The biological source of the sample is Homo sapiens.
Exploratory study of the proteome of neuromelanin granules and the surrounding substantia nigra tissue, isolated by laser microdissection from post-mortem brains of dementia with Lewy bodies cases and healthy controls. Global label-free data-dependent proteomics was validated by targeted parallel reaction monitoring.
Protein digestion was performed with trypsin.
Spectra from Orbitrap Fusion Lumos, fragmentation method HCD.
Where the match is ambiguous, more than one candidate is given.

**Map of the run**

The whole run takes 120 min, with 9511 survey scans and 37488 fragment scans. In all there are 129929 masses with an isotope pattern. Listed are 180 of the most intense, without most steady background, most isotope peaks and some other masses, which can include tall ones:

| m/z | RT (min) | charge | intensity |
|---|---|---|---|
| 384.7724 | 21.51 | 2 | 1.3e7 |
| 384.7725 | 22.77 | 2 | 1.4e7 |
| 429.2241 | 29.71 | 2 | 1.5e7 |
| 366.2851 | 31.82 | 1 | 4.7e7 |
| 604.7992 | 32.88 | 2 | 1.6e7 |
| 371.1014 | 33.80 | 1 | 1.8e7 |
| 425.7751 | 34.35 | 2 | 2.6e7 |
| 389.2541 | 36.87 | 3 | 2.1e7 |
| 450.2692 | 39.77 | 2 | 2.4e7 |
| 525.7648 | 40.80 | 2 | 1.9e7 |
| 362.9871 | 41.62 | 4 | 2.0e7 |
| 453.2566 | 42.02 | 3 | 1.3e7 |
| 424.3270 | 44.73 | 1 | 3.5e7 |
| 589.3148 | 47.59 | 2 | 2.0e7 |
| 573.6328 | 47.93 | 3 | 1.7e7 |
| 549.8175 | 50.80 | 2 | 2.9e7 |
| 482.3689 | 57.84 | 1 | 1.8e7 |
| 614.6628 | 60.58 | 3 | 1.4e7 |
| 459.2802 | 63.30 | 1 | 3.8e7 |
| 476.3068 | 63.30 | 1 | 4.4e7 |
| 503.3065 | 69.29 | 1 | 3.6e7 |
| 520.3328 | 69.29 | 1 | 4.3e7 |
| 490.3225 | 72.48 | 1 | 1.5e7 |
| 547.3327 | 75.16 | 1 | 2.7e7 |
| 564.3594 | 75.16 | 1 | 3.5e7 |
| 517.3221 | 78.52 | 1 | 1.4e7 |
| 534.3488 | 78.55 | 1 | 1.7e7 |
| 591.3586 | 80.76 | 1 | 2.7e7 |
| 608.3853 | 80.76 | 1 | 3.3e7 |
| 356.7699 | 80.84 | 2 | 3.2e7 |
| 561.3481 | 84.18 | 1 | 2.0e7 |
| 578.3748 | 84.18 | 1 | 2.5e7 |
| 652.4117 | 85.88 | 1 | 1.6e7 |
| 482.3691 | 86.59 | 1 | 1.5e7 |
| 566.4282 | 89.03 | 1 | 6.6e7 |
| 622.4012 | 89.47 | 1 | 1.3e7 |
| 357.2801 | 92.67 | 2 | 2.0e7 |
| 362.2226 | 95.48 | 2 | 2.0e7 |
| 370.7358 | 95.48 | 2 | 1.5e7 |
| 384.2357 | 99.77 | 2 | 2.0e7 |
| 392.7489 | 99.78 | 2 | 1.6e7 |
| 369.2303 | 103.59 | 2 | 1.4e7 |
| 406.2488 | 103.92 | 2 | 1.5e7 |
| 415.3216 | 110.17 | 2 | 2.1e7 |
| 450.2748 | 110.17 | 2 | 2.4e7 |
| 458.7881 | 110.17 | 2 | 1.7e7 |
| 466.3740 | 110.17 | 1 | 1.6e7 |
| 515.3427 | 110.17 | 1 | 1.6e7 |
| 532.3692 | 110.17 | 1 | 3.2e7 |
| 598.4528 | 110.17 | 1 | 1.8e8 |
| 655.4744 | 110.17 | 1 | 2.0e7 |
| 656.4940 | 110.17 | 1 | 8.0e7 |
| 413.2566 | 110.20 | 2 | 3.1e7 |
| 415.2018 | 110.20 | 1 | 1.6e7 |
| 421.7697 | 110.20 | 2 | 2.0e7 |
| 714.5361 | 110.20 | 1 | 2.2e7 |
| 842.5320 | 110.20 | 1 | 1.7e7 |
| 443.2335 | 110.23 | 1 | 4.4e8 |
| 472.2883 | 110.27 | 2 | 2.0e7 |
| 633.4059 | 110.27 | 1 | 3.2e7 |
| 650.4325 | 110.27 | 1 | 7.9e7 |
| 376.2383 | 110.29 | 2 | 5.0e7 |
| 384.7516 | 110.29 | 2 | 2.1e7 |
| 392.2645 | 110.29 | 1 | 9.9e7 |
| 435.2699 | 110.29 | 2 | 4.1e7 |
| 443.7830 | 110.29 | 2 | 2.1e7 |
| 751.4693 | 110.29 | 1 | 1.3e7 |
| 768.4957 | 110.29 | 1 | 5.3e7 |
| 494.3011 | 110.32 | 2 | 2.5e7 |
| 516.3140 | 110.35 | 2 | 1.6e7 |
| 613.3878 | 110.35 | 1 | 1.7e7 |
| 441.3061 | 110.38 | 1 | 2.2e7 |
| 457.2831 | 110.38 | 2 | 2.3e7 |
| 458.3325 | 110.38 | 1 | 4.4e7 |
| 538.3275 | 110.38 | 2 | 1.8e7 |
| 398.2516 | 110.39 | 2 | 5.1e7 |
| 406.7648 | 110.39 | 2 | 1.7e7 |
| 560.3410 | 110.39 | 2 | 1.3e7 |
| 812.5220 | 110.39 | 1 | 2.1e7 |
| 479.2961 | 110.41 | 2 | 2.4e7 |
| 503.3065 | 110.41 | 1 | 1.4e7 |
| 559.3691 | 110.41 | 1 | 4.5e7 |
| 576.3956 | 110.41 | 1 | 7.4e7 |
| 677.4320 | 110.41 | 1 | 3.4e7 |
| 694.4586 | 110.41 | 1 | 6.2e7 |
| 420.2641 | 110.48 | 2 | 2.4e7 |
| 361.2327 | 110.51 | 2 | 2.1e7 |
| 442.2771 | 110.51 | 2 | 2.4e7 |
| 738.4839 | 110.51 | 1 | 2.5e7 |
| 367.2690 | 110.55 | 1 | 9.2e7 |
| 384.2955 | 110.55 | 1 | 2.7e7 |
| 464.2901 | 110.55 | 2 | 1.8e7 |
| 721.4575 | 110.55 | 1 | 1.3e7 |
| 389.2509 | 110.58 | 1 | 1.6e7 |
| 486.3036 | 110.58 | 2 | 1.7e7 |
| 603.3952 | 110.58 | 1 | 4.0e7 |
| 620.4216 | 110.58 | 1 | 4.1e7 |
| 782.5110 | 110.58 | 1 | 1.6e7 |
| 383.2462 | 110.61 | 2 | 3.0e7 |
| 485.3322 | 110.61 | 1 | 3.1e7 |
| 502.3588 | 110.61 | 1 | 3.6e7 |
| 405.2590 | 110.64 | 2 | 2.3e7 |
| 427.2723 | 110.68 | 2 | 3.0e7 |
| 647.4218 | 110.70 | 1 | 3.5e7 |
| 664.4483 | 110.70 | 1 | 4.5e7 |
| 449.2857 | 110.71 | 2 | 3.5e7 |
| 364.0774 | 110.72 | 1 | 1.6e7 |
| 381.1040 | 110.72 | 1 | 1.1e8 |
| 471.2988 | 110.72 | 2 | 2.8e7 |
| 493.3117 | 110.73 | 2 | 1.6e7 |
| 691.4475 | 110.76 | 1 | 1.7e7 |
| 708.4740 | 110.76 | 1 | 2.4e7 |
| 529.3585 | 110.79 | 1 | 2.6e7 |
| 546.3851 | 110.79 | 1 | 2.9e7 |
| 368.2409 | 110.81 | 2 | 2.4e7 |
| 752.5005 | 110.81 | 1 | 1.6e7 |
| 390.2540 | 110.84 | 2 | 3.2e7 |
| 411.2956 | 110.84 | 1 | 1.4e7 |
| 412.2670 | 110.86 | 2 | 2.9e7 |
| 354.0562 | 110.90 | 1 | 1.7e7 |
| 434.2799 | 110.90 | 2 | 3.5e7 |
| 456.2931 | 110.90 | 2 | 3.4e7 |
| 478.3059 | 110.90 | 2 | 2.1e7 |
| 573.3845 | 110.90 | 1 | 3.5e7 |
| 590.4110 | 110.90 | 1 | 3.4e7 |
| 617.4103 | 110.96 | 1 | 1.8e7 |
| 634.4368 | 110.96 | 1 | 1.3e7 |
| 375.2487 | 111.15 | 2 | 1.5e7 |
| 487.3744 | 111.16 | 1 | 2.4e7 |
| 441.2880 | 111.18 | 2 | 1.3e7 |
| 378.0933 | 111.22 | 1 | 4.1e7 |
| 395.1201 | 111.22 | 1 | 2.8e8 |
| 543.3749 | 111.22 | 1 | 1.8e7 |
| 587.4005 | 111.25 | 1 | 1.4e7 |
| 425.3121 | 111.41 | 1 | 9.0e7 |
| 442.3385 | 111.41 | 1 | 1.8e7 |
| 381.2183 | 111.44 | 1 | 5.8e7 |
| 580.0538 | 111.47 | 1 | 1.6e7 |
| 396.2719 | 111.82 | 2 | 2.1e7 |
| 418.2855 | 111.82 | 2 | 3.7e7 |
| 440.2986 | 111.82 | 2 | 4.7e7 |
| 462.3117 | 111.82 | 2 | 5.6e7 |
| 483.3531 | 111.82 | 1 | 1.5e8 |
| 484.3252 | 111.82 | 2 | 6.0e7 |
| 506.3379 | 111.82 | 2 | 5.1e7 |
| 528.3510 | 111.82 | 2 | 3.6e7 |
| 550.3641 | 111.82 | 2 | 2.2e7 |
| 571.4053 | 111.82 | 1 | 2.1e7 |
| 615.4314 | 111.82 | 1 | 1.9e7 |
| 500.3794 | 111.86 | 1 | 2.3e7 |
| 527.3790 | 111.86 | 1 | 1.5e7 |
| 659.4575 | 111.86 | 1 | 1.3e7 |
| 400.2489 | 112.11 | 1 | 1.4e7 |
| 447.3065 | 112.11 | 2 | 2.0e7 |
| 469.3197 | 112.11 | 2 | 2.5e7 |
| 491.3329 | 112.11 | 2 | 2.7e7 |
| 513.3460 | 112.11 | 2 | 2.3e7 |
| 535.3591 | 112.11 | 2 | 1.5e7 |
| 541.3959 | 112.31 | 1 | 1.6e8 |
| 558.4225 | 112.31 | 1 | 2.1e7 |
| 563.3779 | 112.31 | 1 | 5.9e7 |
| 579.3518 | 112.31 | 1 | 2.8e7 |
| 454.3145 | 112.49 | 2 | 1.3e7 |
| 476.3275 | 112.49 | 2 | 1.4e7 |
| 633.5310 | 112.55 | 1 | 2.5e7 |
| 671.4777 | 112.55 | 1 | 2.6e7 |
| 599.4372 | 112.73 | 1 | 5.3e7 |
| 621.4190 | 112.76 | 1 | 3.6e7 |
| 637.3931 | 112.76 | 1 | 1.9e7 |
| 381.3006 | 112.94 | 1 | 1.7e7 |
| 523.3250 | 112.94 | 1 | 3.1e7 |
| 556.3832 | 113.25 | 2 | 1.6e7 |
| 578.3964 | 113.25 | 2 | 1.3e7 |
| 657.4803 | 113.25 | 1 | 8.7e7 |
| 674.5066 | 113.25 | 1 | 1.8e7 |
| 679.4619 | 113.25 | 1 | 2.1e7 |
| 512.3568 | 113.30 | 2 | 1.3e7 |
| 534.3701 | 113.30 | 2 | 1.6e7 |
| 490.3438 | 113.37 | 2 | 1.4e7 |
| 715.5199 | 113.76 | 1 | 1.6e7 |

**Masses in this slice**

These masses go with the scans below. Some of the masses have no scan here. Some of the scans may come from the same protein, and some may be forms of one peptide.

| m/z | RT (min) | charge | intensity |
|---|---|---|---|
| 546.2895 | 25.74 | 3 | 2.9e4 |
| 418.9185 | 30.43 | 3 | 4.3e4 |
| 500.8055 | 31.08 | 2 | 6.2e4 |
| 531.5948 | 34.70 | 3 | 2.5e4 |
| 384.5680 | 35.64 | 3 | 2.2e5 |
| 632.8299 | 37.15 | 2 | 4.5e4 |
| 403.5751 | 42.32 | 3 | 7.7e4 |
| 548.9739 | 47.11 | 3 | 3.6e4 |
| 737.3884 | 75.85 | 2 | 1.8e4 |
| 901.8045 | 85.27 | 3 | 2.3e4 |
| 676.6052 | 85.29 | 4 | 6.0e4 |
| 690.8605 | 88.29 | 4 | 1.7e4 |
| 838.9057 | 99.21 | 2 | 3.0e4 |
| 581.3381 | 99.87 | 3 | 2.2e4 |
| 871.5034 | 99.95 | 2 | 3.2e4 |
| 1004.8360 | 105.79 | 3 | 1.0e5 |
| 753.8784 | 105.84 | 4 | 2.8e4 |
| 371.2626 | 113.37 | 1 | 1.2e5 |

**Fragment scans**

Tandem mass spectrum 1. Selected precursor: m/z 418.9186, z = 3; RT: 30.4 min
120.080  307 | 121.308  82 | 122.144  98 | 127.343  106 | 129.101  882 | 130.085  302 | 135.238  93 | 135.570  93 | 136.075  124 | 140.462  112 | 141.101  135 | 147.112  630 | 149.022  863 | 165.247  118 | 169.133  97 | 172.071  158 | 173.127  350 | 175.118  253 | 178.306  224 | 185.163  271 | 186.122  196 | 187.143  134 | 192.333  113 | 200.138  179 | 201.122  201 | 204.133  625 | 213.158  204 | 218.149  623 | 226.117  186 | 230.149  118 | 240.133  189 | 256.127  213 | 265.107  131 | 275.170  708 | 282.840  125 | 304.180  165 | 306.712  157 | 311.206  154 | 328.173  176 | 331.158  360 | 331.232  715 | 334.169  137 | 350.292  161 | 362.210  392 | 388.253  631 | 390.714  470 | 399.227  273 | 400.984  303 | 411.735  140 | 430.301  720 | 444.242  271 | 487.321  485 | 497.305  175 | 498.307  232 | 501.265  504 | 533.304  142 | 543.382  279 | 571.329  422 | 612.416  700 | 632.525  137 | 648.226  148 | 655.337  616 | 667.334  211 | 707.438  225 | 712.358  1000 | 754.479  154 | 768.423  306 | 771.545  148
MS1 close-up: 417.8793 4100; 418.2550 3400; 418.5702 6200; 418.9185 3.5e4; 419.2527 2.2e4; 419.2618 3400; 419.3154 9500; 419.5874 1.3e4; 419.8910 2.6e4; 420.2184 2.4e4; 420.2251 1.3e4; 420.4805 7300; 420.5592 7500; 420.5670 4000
Fragment assignments:
* 129.101 = y1-H2O
* 130.085 = y1-NH3
* 147.112 = y1
* 173.127 = a2
* 200.138 = y2-H2O
* 201.122 = b2
* 218.149 = y2
* 311.206 = b3-H2O
* 331.232 = y3
* 430.301 = y4
* 501.265 = b4
* 543.382 = y5
* 571.329 = y10++
* 712.358 = b6
* 754.479 = y7
Peptide call: LSKD[+57.0215]PNIVIAK (unlikely, 30%); else [+57.0215]-LSKDPNIVIAK (unlikely, 25%); else LSK[+57.0215]DPNIVIAK (unlikely, 15%)
These differ only in where the modification sits.
From: Protein disulfide-isomerase A3 (PDIA3, P30101), if the peptide is right

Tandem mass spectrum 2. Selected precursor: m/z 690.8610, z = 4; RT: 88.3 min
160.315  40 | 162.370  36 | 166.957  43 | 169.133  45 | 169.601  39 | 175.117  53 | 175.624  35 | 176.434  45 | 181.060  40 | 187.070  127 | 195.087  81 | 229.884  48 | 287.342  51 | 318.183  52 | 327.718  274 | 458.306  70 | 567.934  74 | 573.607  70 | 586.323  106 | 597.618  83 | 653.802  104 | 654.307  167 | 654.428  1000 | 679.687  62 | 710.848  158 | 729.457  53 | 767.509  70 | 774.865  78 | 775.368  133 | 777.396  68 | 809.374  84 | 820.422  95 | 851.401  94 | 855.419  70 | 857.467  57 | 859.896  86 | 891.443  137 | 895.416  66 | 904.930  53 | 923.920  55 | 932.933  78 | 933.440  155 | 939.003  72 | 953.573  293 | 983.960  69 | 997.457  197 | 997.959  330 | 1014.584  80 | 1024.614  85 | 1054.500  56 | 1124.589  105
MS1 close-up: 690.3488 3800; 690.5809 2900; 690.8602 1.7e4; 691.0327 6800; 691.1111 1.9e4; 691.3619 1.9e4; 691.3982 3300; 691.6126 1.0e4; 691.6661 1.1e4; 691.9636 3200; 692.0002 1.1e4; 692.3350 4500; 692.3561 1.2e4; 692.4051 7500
Fragment assignments: none made
Peptide call: no reliable match

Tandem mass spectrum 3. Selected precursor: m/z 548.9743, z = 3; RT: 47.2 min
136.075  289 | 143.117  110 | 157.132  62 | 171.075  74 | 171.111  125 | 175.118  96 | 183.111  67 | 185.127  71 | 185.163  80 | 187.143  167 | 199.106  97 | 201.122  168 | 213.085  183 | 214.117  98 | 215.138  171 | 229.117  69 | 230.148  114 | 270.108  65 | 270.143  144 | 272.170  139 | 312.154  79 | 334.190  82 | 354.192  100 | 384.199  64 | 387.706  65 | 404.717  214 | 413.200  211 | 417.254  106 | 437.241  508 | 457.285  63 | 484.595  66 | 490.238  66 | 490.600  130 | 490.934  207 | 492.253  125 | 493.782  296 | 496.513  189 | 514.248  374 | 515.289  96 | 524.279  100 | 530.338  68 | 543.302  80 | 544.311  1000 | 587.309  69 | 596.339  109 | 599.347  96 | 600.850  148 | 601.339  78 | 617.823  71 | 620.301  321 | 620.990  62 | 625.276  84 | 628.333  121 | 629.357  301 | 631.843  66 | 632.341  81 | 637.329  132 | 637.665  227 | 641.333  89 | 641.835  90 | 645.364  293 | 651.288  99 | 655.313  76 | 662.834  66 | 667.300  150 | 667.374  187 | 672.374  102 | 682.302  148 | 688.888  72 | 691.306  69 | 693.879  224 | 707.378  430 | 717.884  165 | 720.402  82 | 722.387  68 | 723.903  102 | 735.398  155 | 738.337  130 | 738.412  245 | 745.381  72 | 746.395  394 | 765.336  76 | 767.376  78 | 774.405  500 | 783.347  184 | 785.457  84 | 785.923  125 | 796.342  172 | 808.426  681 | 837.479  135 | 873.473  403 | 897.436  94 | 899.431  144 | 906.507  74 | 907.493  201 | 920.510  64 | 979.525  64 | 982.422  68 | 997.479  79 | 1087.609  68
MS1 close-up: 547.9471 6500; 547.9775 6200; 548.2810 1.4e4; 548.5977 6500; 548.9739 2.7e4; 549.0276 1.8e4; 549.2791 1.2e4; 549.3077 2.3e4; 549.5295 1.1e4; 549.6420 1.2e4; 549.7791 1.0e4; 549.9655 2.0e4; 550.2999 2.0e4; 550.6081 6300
Fragment assignments:
* 136.075 = immonium Y
* 171.111 = a2
* 175.118 = y1
* 199.106 = b2
* 270.143 = b3
* 272.170 = y2
* 354.192 = y5++
* 404.717 = y6++
* 457.285 = y3
* 515.289 = y14+++
* 544.311 = y4
* 596.339 = b6
* 631.843 = y11++
* 632.341 = y11++ isotope
* 667.374 = b7
* 707.378 = y5
* 720.402 = b8-H2O
* 723.903 = y13++
* 738.412 = b8
* 808.426 = y6
* 837.479 = b9
* 907.493 = y7
* 920.510 = b10-H2O
Peptide call: TPALVNAAVTYSK[+57.0215]PR (probable, 90%)
From: ATP synthase F(0) complex subunit g, mitochondrial (ATP5MG, O75964)

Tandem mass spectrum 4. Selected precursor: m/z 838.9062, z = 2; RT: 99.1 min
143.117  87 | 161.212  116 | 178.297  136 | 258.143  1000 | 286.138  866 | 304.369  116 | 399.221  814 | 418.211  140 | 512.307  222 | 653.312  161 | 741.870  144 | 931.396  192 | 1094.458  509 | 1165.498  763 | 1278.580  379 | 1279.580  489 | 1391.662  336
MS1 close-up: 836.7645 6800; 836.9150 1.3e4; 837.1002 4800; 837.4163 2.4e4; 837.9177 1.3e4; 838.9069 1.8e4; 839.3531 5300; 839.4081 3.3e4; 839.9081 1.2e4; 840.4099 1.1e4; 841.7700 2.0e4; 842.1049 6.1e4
Fragment assignments:
* 258.143 = a2
* 286.138 = b2
* 399.221 = b3
* 512.307 = b4
* 653.312 = y5
* 931.396 = y7
* 1094.458 = y8
* 1165.498 = y9
* 1278.580 = y10
* 1279.580 = y10 isotope
* 1391.662 = y11
Peptide call: [+57.0215]-DLLIAYYDVDYEK (likely, 65%); else D[+57.0215]LLIAYYDVDYEK (unlikely, 5%)
These differ only in where the modification sits.
From: Protein disulfide-isomerase A3 (PDIA3, P30101), if the peptide is right

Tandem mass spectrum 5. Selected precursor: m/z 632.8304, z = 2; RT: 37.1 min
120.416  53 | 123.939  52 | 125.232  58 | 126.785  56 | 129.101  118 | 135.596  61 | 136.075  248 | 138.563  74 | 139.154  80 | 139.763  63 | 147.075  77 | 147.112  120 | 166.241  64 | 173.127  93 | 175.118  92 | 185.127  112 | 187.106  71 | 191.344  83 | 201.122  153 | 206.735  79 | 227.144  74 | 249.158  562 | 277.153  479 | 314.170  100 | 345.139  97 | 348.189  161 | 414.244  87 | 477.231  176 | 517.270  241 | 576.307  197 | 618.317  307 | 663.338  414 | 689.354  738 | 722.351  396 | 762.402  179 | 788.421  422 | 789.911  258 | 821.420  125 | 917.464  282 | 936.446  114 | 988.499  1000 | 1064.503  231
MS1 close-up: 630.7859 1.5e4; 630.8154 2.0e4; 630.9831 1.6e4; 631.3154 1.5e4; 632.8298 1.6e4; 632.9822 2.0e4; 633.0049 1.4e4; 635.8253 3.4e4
Fragment assignments:
* 136.075 = immonium Y
* 175.118 = y1
* 185.127 = int(LA)
* 249.158 = a2
* 277.153 = b2
* 314.170 = int(LAE)
* 348.189 = b3
* 477.231 = b4
* 517.270 = y4
* 618.317 = y5
* 689.354 = y6
* 788.421 = y7
* 917.464 = y8
* 988.499 = y9
Peptide call: YLAEVATGEK[+27.9949]R (probable, 90%)
From: 14-3-3 protein gamma (YWHAG, P61981)

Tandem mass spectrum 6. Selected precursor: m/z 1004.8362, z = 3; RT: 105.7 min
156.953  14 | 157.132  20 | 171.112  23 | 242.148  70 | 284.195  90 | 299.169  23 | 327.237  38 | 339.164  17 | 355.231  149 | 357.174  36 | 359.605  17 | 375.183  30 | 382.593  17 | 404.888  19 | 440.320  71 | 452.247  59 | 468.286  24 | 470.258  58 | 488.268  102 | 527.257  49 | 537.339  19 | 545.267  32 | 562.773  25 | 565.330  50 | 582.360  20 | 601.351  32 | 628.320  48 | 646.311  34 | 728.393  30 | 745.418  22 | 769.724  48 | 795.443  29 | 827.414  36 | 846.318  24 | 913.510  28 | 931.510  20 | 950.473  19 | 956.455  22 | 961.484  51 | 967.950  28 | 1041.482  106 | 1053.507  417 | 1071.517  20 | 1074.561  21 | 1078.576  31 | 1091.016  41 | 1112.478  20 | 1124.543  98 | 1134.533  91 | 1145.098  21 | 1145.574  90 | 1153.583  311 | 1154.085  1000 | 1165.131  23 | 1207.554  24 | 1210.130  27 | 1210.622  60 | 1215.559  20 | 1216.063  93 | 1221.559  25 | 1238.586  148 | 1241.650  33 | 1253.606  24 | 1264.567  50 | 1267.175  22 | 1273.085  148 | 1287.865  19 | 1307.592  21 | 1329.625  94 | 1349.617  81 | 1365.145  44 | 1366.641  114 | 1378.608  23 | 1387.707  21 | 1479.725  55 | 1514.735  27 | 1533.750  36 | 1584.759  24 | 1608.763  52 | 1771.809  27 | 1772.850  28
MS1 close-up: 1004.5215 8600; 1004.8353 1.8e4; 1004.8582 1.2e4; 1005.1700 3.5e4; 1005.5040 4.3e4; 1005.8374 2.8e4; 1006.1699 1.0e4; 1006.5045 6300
Fragment assignments:
* 171.112 = b2
* 242.148 = int(IQ)
* 284.195 = b3
* 299.169 = int(ALN)
* 327.237 = a4
* 355.231 = b4
* 468.286 = y4
* 527.257 = y9++
* 562.773 = y10++
* 565.330 = b6-NH3
* 582.360 = b6
* 628.320 = y5
* 728.393 = b7-NH3
* 745.418 = b7
* 827.414 = y7
* 913.510 = b9-H2O
* 931.510 = b9
* 956.455 = y8
* 967.950 = y16++
* 1041.482 = y17++
* 1053.507 = y9
* 1078.576 = b10
* 1091.016 = y18++
* 1124.543 = y10
* 1134.533 = y19++
* 1207.554 = y20-NH3++
* 1216.063 = y20++
* 1221.559 = y11-NH3
* 1238.586 = y11
* 1241.650 = b11
* 1264.567 = y21-NH3++
* 1273.085 = y21++
* 1329.625 = y22++
* 1349.617 = y12-NH3
* 1365.145 = y23++
* 1366.641 = y12
* 1479.725 = y13
* 1533.750 = b13
* 1608.763 = y14
Peptide call: LGLALNYSVFYYEIQNAPEQAC[+57.0215]HLAK (confident, 99%)
From: 14-3-3 protein gamma (YWHAG, P61981)

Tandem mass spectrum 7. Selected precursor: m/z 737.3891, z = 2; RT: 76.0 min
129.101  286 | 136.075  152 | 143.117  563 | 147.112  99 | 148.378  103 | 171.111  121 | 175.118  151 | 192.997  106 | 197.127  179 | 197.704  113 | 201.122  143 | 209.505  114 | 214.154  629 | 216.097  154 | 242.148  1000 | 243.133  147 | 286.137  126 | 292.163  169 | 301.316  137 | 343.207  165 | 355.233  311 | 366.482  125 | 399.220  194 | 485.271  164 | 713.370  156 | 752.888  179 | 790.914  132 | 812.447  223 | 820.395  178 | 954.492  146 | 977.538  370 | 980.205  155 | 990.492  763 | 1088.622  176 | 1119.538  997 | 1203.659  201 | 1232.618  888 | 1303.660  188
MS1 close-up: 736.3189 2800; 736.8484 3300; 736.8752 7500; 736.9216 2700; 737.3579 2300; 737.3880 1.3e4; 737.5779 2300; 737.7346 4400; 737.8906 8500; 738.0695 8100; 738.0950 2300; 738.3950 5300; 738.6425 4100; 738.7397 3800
Fragment assignments:
* 143.117 = a1
* 171.111 = b1
* 175.118 = y1
* 214.154 = a2
* 242.148 = b2
* 243.133 = int(IE)
* 343.207 = y3
* 355.233 = b3
* 820.395 = y7
* 990.492 = y9
* 1119.538 = y10
* 1232.618 = y11
* 1303.660 = y12
Peptide call: [+57.0215]-LAIEGLQDSFPAR (likely, 80%)
From: Clavesin-2 (CLVS2, Q5SYC1) (or a close relative), if the peptide is right

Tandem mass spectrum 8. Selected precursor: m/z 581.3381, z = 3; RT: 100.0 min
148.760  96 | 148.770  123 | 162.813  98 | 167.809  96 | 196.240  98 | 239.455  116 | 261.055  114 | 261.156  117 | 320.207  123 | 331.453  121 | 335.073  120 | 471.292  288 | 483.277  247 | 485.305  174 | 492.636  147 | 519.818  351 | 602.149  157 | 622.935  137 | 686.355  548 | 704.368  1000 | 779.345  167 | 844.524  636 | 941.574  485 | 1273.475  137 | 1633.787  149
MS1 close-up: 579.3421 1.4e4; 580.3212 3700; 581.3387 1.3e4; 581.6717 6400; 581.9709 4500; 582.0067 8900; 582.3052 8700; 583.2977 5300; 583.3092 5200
Fragment assignments:
* 261.156 = y2
* 471.292 = y8++
* 519.818 = y9++
* 686.355 = b9-H2O
* 704.368 = b9
* 844.524 = y7
* 941.574 = y8
Peptide call: GPGPLGPGAPPPLLFLNK (possible, 60%)
From: Reticulon-1 (RTN1, Q16799), if the peptide is right

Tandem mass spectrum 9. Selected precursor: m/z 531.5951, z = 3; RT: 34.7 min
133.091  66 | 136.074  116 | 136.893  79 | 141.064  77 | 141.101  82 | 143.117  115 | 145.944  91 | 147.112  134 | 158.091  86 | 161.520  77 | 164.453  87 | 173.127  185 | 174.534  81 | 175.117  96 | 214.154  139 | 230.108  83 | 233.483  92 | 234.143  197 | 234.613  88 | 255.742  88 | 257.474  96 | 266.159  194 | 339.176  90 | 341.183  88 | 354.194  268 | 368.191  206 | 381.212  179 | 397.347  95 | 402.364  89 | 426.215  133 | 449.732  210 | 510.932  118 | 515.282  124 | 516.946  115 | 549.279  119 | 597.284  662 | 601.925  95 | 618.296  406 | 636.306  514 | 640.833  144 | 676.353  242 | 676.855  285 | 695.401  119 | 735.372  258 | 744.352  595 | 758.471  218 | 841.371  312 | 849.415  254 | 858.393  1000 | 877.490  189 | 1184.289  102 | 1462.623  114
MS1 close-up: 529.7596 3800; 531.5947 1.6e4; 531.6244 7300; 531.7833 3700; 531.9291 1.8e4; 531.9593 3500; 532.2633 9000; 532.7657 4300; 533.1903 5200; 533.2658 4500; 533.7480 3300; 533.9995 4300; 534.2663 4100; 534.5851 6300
Fragment assignments:
* 147.112 = y1
* 234.143 = y2
* 266.159 = b2
* 368.191 = b7++
* 381.212 = y3
* 549.279 = b5
* 597.284 = y5
* 618.296 = b6-H2O
* 636.306 = b6
* 735.372 = b7
* 744.352 = y6
* 841.371 = y7-NH3
* 849.415 = b8
* 858.393 = y7
Peptide call: KHPDASVNFSEFSK (confident, 99%)
From: High mobility group protein B1 (HMGB1, P09429)

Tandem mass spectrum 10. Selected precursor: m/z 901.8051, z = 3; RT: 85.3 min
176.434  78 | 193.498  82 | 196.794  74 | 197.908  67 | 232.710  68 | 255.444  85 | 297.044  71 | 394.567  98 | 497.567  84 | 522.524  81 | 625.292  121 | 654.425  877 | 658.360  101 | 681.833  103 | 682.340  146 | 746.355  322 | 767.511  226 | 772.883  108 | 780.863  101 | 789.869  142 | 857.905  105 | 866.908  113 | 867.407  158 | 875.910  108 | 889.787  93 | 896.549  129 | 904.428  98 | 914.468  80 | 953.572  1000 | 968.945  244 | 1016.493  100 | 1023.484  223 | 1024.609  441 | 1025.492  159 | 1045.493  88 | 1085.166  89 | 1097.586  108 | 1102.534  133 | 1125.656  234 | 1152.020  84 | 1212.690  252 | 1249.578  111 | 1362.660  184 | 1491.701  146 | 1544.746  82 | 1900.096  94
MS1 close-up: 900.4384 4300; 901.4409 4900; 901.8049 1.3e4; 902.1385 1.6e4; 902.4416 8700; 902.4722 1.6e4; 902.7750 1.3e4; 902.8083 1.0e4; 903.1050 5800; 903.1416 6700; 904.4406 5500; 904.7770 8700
Fragment assignments:
* 625.292 = b11++
* 654.425 = y6
* 681.833 = b12++
* 682.340 = b12++ isotope
* 746.355 = b13++
* 767.511 = y7
* 780.863 = b14-H2O++
* 789.869 = b14++
* 866.908 = b16-H2O++
* 867.407 = b16-NH3++
* 875.910 = b16++
* 896.549 = y8
* 904.428 = b17++
* 953.572 = y9
* 968.945 = b18++
* 1024.609 = y10
* 1025.492 = b19++
* 1045.493 = b9
* 1125.656 = y11
* 1212.690 = y12
* 1249.578 = b11
* 1362.660 = b12
* 1491.701 = b13
Peptide call: KTFSHELSDFGLESTAGEIPVVAIR (probable, 90%)
From: Protein disulfide-isomerase A3 (PDIA3, P30101)

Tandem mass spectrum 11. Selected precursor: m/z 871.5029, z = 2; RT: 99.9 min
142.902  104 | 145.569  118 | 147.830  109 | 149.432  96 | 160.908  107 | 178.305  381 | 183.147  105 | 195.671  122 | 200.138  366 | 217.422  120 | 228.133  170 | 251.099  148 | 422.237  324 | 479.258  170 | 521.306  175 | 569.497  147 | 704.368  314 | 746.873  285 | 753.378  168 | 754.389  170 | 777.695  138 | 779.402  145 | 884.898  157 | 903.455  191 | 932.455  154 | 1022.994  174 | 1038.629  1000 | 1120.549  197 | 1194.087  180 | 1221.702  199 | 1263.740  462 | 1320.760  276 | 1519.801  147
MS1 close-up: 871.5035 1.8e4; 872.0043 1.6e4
Fragment assignments:
* 200.138 = int(LN-CO)
* 228.133 = int(LN)
* 422.237 = b5
* 479.258 = b6
* 521.306 = y4
* 704.368 = b9
* 1038.629 = y9
* 1221.702 = b14
* 1263.740 = y12
* 1320.760 = y13
Peptide call: GPGPLGPGAPPPLLFLNK (possible, 60%)
From: Reticulon-1 (RTN1, Q16799), if the peptide is right

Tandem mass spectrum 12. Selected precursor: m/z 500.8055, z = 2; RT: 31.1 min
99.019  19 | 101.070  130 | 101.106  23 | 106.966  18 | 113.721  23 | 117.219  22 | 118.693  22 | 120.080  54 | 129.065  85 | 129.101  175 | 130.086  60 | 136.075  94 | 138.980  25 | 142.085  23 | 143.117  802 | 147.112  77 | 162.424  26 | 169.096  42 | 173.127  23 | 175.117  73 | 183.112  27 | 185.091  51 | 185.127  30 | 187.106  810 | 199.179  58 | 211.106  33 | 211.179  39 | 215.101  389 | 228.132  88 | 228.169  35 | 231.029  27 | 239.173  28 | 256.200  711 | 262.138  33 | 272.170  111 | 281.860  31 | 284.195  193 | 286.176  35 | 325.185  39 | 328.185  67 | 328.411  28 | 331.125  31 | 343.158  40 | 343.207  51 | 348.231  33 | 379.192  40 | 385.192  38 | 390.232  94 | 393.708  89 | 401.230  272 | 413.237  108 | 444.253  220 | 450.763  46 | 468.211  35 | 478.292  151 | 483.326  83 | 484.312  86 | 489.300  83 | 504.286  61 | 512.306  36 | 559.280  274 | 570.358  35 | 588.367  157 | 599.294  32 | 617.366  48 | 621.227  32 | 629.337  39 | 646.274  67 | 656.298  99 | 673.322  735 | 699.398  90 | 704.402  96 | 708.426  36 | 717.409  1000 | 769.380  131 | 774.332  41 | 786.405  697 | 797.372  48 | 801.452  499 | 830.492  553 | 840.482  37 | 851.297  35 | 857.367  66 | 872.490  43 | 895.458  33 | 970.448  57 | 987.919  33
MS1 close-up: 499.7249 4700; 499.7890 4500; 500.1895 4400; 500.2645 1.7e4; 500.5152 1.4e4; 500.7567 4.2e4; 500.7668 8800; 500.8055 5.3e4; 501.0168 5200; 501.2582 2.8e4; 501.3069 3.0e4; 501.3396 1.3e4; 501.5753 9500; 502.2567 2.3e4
Fragment assignments:
* 101.106 = immonium K
* 129.101 = y1-H2O
* 130.086 = y1-NH3
* 143.117 = a1
* 147.112 = y1
* 256.200 = a2
* 262.138 = y2
* 284.195 = b2
* 286.176 = y5-NH3++
* 328.185 = int(EVV)
* 390.232 = y3
* 413.237 = b3
* 484.312 = a4
* 489.300 = y4
* 512.306 = b4
* 570.358 = y5-H2O
* 588.367 = y5
* 699.398 = y6-H2O
* 717.409 = y6
* 830.492 = y7
Peptide call: [+57.0215]-ILEVVKDK (likely, 75%)
From: Cytochrome c oxidase subunit 5A, mitochondrial (COX5A, P20674), if the peptide is right

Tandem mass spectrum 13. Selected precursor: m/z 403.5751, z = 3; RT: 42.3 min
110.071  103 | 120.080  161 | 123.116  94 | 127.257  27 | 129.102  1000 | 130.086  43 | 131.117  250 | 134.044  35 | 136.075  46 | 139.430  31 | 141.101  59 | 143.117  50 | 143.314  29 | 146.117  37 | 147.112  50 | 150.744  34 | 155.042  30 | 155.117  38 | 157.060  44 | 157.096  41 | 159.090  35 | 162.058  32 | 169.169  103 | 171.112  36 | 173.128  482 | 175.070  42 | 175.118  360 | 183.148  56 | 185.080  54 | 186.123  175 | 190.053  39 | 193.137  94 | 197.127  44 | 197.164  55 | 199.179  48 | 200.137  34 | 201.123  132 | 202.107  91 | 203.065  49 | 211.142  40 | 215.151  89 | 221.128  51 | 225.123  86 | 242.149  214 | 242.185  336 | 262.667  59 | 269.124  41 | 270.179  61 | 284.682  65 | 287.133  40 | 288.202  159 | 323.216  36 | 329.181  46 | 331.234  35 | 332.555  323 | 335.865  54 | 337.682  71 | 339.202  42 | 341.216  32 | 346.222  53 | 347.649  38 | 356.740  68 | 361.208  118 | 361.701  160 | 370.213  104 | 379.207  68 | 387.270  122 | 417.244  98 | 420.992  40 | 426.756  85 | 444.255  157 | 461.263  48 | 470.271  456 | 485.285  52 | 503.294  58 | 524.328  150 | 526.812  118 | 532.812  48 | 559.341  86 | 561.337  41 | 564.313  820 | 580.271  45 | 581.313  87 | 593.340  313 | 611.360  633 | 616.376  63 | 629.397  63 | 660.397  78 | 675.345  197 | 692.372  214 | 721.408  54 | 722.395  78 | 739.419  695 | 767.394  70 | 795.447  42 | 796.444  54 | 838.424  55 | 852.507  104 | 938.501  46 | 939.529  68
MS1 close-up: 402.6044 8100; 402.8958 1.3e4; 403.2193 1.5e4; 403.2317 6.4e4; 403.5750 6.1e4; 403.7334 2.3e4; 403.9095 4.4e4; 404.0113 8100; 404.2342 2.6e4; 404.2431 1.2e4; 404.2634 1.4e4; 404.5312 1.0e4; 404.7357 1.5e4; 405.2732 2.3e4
Fragment assignments:
* 110.071 = immonium H
* 129.102 = a1
* 157.096 = b1
* 173.128 = int(LS-CO)
* 175.118 = y1
* 201.123 = int(LS)
* 242.149 = int(IQ)
* 242.185 = a2
* 262.667 = y4++
* 270.179 = b2
* 288.202 = y2
* 329.181 = int(SIQ)
* 339.202 = b3-H2O
* 361.208 = y6-H2O++
* 361.701 = y6-NH3++
* 370.213 = y6++
* 387.270 = y3
* 426.756 = y7++
* 461.263 = b8++
* 470.271 = y8++
* 524.328 = y4
* 526.812 = y9++
* 611.360 = y5
* 721.408 = y6-H2O
* 722.395 = y6-NH3
* 739.419 = y6
* 852.507 = y7
* 939.529 = y8
Peptide call: [+57.0215]-VLSIQSHVIR (probable, 85%)
From: Pyridoxal kinase (PDXK, O00764)

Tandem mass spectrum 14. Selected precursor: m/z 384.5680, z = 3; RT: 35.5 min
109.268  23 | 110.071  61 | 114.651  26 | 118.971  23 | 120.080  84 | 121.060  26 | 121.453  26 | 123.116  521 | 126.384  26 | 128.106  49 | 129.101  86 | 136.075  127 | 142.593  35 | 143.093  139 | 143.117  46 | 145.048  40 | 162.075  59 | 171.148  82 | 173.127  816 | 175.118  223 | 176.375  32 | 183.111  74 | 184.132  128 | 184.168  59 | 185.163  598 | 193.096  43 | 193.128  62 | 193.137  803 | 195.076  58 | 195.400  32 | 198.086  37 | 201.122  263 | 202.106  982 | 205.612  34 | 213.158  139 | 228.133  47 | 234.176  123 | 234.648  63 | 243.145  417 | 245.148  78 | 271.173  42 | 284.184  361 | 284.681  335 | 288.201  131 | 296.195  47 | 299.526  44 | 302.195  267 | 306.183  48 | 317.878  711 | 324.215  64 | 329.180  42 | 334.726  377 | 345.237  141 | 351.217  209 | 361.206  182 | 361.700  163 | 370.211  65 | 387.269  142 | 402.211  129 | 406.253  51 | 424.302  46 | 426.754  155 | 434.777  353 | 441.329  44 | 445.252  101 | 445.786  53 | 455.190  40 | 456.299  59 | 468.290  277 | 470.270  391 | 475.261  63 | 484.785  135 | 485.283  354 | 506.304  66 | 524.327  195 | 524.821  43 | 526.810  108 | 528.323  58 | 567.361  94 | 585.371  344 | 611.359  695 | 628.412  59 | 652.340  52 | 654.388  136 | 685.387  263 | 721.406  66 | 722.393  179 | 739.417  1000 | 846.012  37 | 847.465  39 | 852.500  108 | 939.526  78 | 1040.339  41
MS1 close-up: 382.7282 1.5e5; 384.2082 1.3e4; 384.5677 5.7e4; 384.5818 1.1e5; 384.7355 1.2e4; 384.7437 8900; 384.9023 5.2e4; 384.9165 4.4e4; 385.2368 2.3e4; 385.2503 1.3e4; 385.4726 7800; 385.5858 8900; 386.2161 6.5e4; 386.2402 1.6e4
Compared with scan 13, the neutral mass is about 57.02 Da lighter. Shared peaks include that scan's y5, y6, y6++, y7, y7++, y8, y8++ and y9++. Moved by the same mass: that scan's b2 to 213.158.
Fragment assignments:
* 110.071 = immonium H
* 175.118 = y1
* 185.163 = a2
* 213.158 = b2
* 271.173 = y2-NH3
* 288.201 = y2
* 306.183 = y5++
* 329.180 = int(SIQ)
* 361.206 = y6-H2O++
* 361.700 = y6-NH3++
* 370.211 = y6++
* 387.269 = y3
* 426.754 = y7++
* 470.270 = y8++
* 524.327 = y4
* 526.810 = y9++
* 611.359 = y5
* 721.406 = y6-H2O
* 722.393 = y6-NH3
* 739.417 = y6
* 847.465 = b8-NH3
* 852.500 = y7
* 939.526 = y8
Peptide call: VLSIQSHVIR (confident, 99%)
From: Pyridoxal kinase (PDXK, O00764)

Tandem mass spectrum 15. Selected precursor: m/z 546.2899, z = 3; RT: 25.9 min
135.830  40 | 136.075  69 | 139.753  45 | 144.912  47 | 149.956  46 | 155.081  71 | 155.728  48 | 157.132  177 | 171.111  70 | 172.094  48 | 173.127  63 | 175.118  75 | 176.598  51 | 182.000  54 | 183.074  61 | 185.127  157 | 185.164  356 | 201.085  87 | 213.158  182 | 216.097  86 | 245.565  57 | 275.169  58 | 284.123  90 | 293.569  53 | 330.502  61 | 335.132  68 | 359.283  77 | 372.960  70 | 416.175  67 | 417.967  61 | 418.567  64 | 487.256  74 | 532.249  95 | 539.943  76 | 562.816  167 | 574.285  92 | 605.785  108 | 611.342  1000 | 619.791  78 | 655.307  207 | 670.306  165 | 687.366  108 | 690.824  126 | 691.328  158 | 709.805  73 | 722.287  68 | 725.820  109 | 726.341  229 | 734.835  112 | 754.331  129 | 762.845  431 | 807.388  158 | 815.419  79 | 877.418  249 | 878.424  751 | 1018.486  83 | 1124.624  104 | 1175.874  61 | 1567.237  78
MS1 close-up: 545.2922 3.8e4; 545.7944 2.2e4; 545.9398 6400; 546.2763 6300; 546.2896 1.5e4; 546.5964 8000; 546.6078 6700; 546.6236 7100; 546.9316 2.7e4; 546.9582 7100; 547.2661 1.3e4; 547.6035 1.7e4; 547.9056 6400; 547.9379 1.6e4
Fragment assignments:
* 183.074 = b2-H2O
* 201.085 = b2
* 284.123 = b3-H2O
* 416.175 = b4
* 562.816 = y9++
* 611.342 = y10++
* 687.366 = y5
* 815.419 = y6
* 1124.624 = y9
Peptide call: EATNPPVIQEEK[+57.0215]PK (unlikely, 15%); else EATNPPVIQE[+57.0215]EKPK (unlikely, 10%); else EATNPPVIQEE[+57.0215]KPK (unlikely, 10%); else EATNPPVIQEEKPK[+57.0215] (unlikely, 5%)
These differ only in where the modification sits.
From: Protein disulfide-isomerase A3 (PDIA3, P30101), if the peptide is right

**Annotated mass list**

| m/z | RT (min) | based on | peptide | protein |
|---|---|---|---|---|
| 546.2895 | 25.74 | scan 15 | EATNPPVIQEEK[+57.0215]PK (only a guess) | PDIA3, if the peptide is right |
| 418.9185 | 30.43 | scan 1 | LSKD[+57.0215]PNIVIAK (only a guess) | PDIA3, if the peptide is right |
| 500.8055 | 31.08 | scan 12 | [+57.0215]-ILEVVKDK (uncertain) | COX5A, if the peptide is right |
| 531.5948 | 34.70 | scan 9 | KHPDASVNFSEFSK | HMGB1 |
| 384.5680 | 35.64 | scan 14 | VLSIQSHVIR | PDXK |
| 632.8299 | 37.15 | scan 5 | YLAEVATGEK[+27.9949]R | YWHAG |
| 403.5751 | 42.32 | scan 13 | [+57.0215]-VLSIQSHVIR | PDXK |
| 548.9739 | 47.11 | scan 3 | TPALVNAAVTYSK[+57.0215]PR | ATP5MG |
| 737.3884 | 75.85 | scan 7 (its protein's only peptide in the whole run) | [+57.0215]-LAIEGLQDSFPAR (uncertain) | CLVS2 (or a close relative), if the peptide is right (rests on one peptide) |
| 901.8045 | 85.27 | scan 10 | KTFSHELSDFGLESTAGEIPVVAIR | PDIA3 |
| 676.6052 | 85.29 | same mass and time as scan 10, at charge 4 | KTFSHELSDFGLESTAGEIPVVAIR | PDIA3 |
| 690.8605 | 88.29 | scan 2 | unknown | - |
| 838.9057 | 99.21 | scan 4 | [+57.0215]-DLLIAYYDVDYEK (uncertain) | PDIA3, if the peptide is right |
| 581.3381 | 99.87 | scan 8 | GPGPLGPGAPPPLLFLNK (uncertain) | RTN1, if the peptide is right |
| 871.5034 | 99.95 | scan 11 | GPGPLGPGAPPPLLFLNK (uncertain) | RTN1, if the peptide is right |
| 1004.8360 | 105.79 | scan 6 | LGLALNYSVFYYEIQNAPEQAC[+57.0215]HLAK | YWHAG |
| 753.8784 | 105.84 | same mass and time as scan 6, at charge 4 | LGLALNYSVFYYEIQNAPEQAC[+57.0215]HLAK | YWHAG |
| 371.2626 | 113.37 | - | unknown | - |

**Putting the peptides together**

- Scans 5 and 6: 2 peptides of 14-3-3 protein gamma (YWHAG, P61981). These scans cover residues 133-143 and 173-198 of its 247 residues.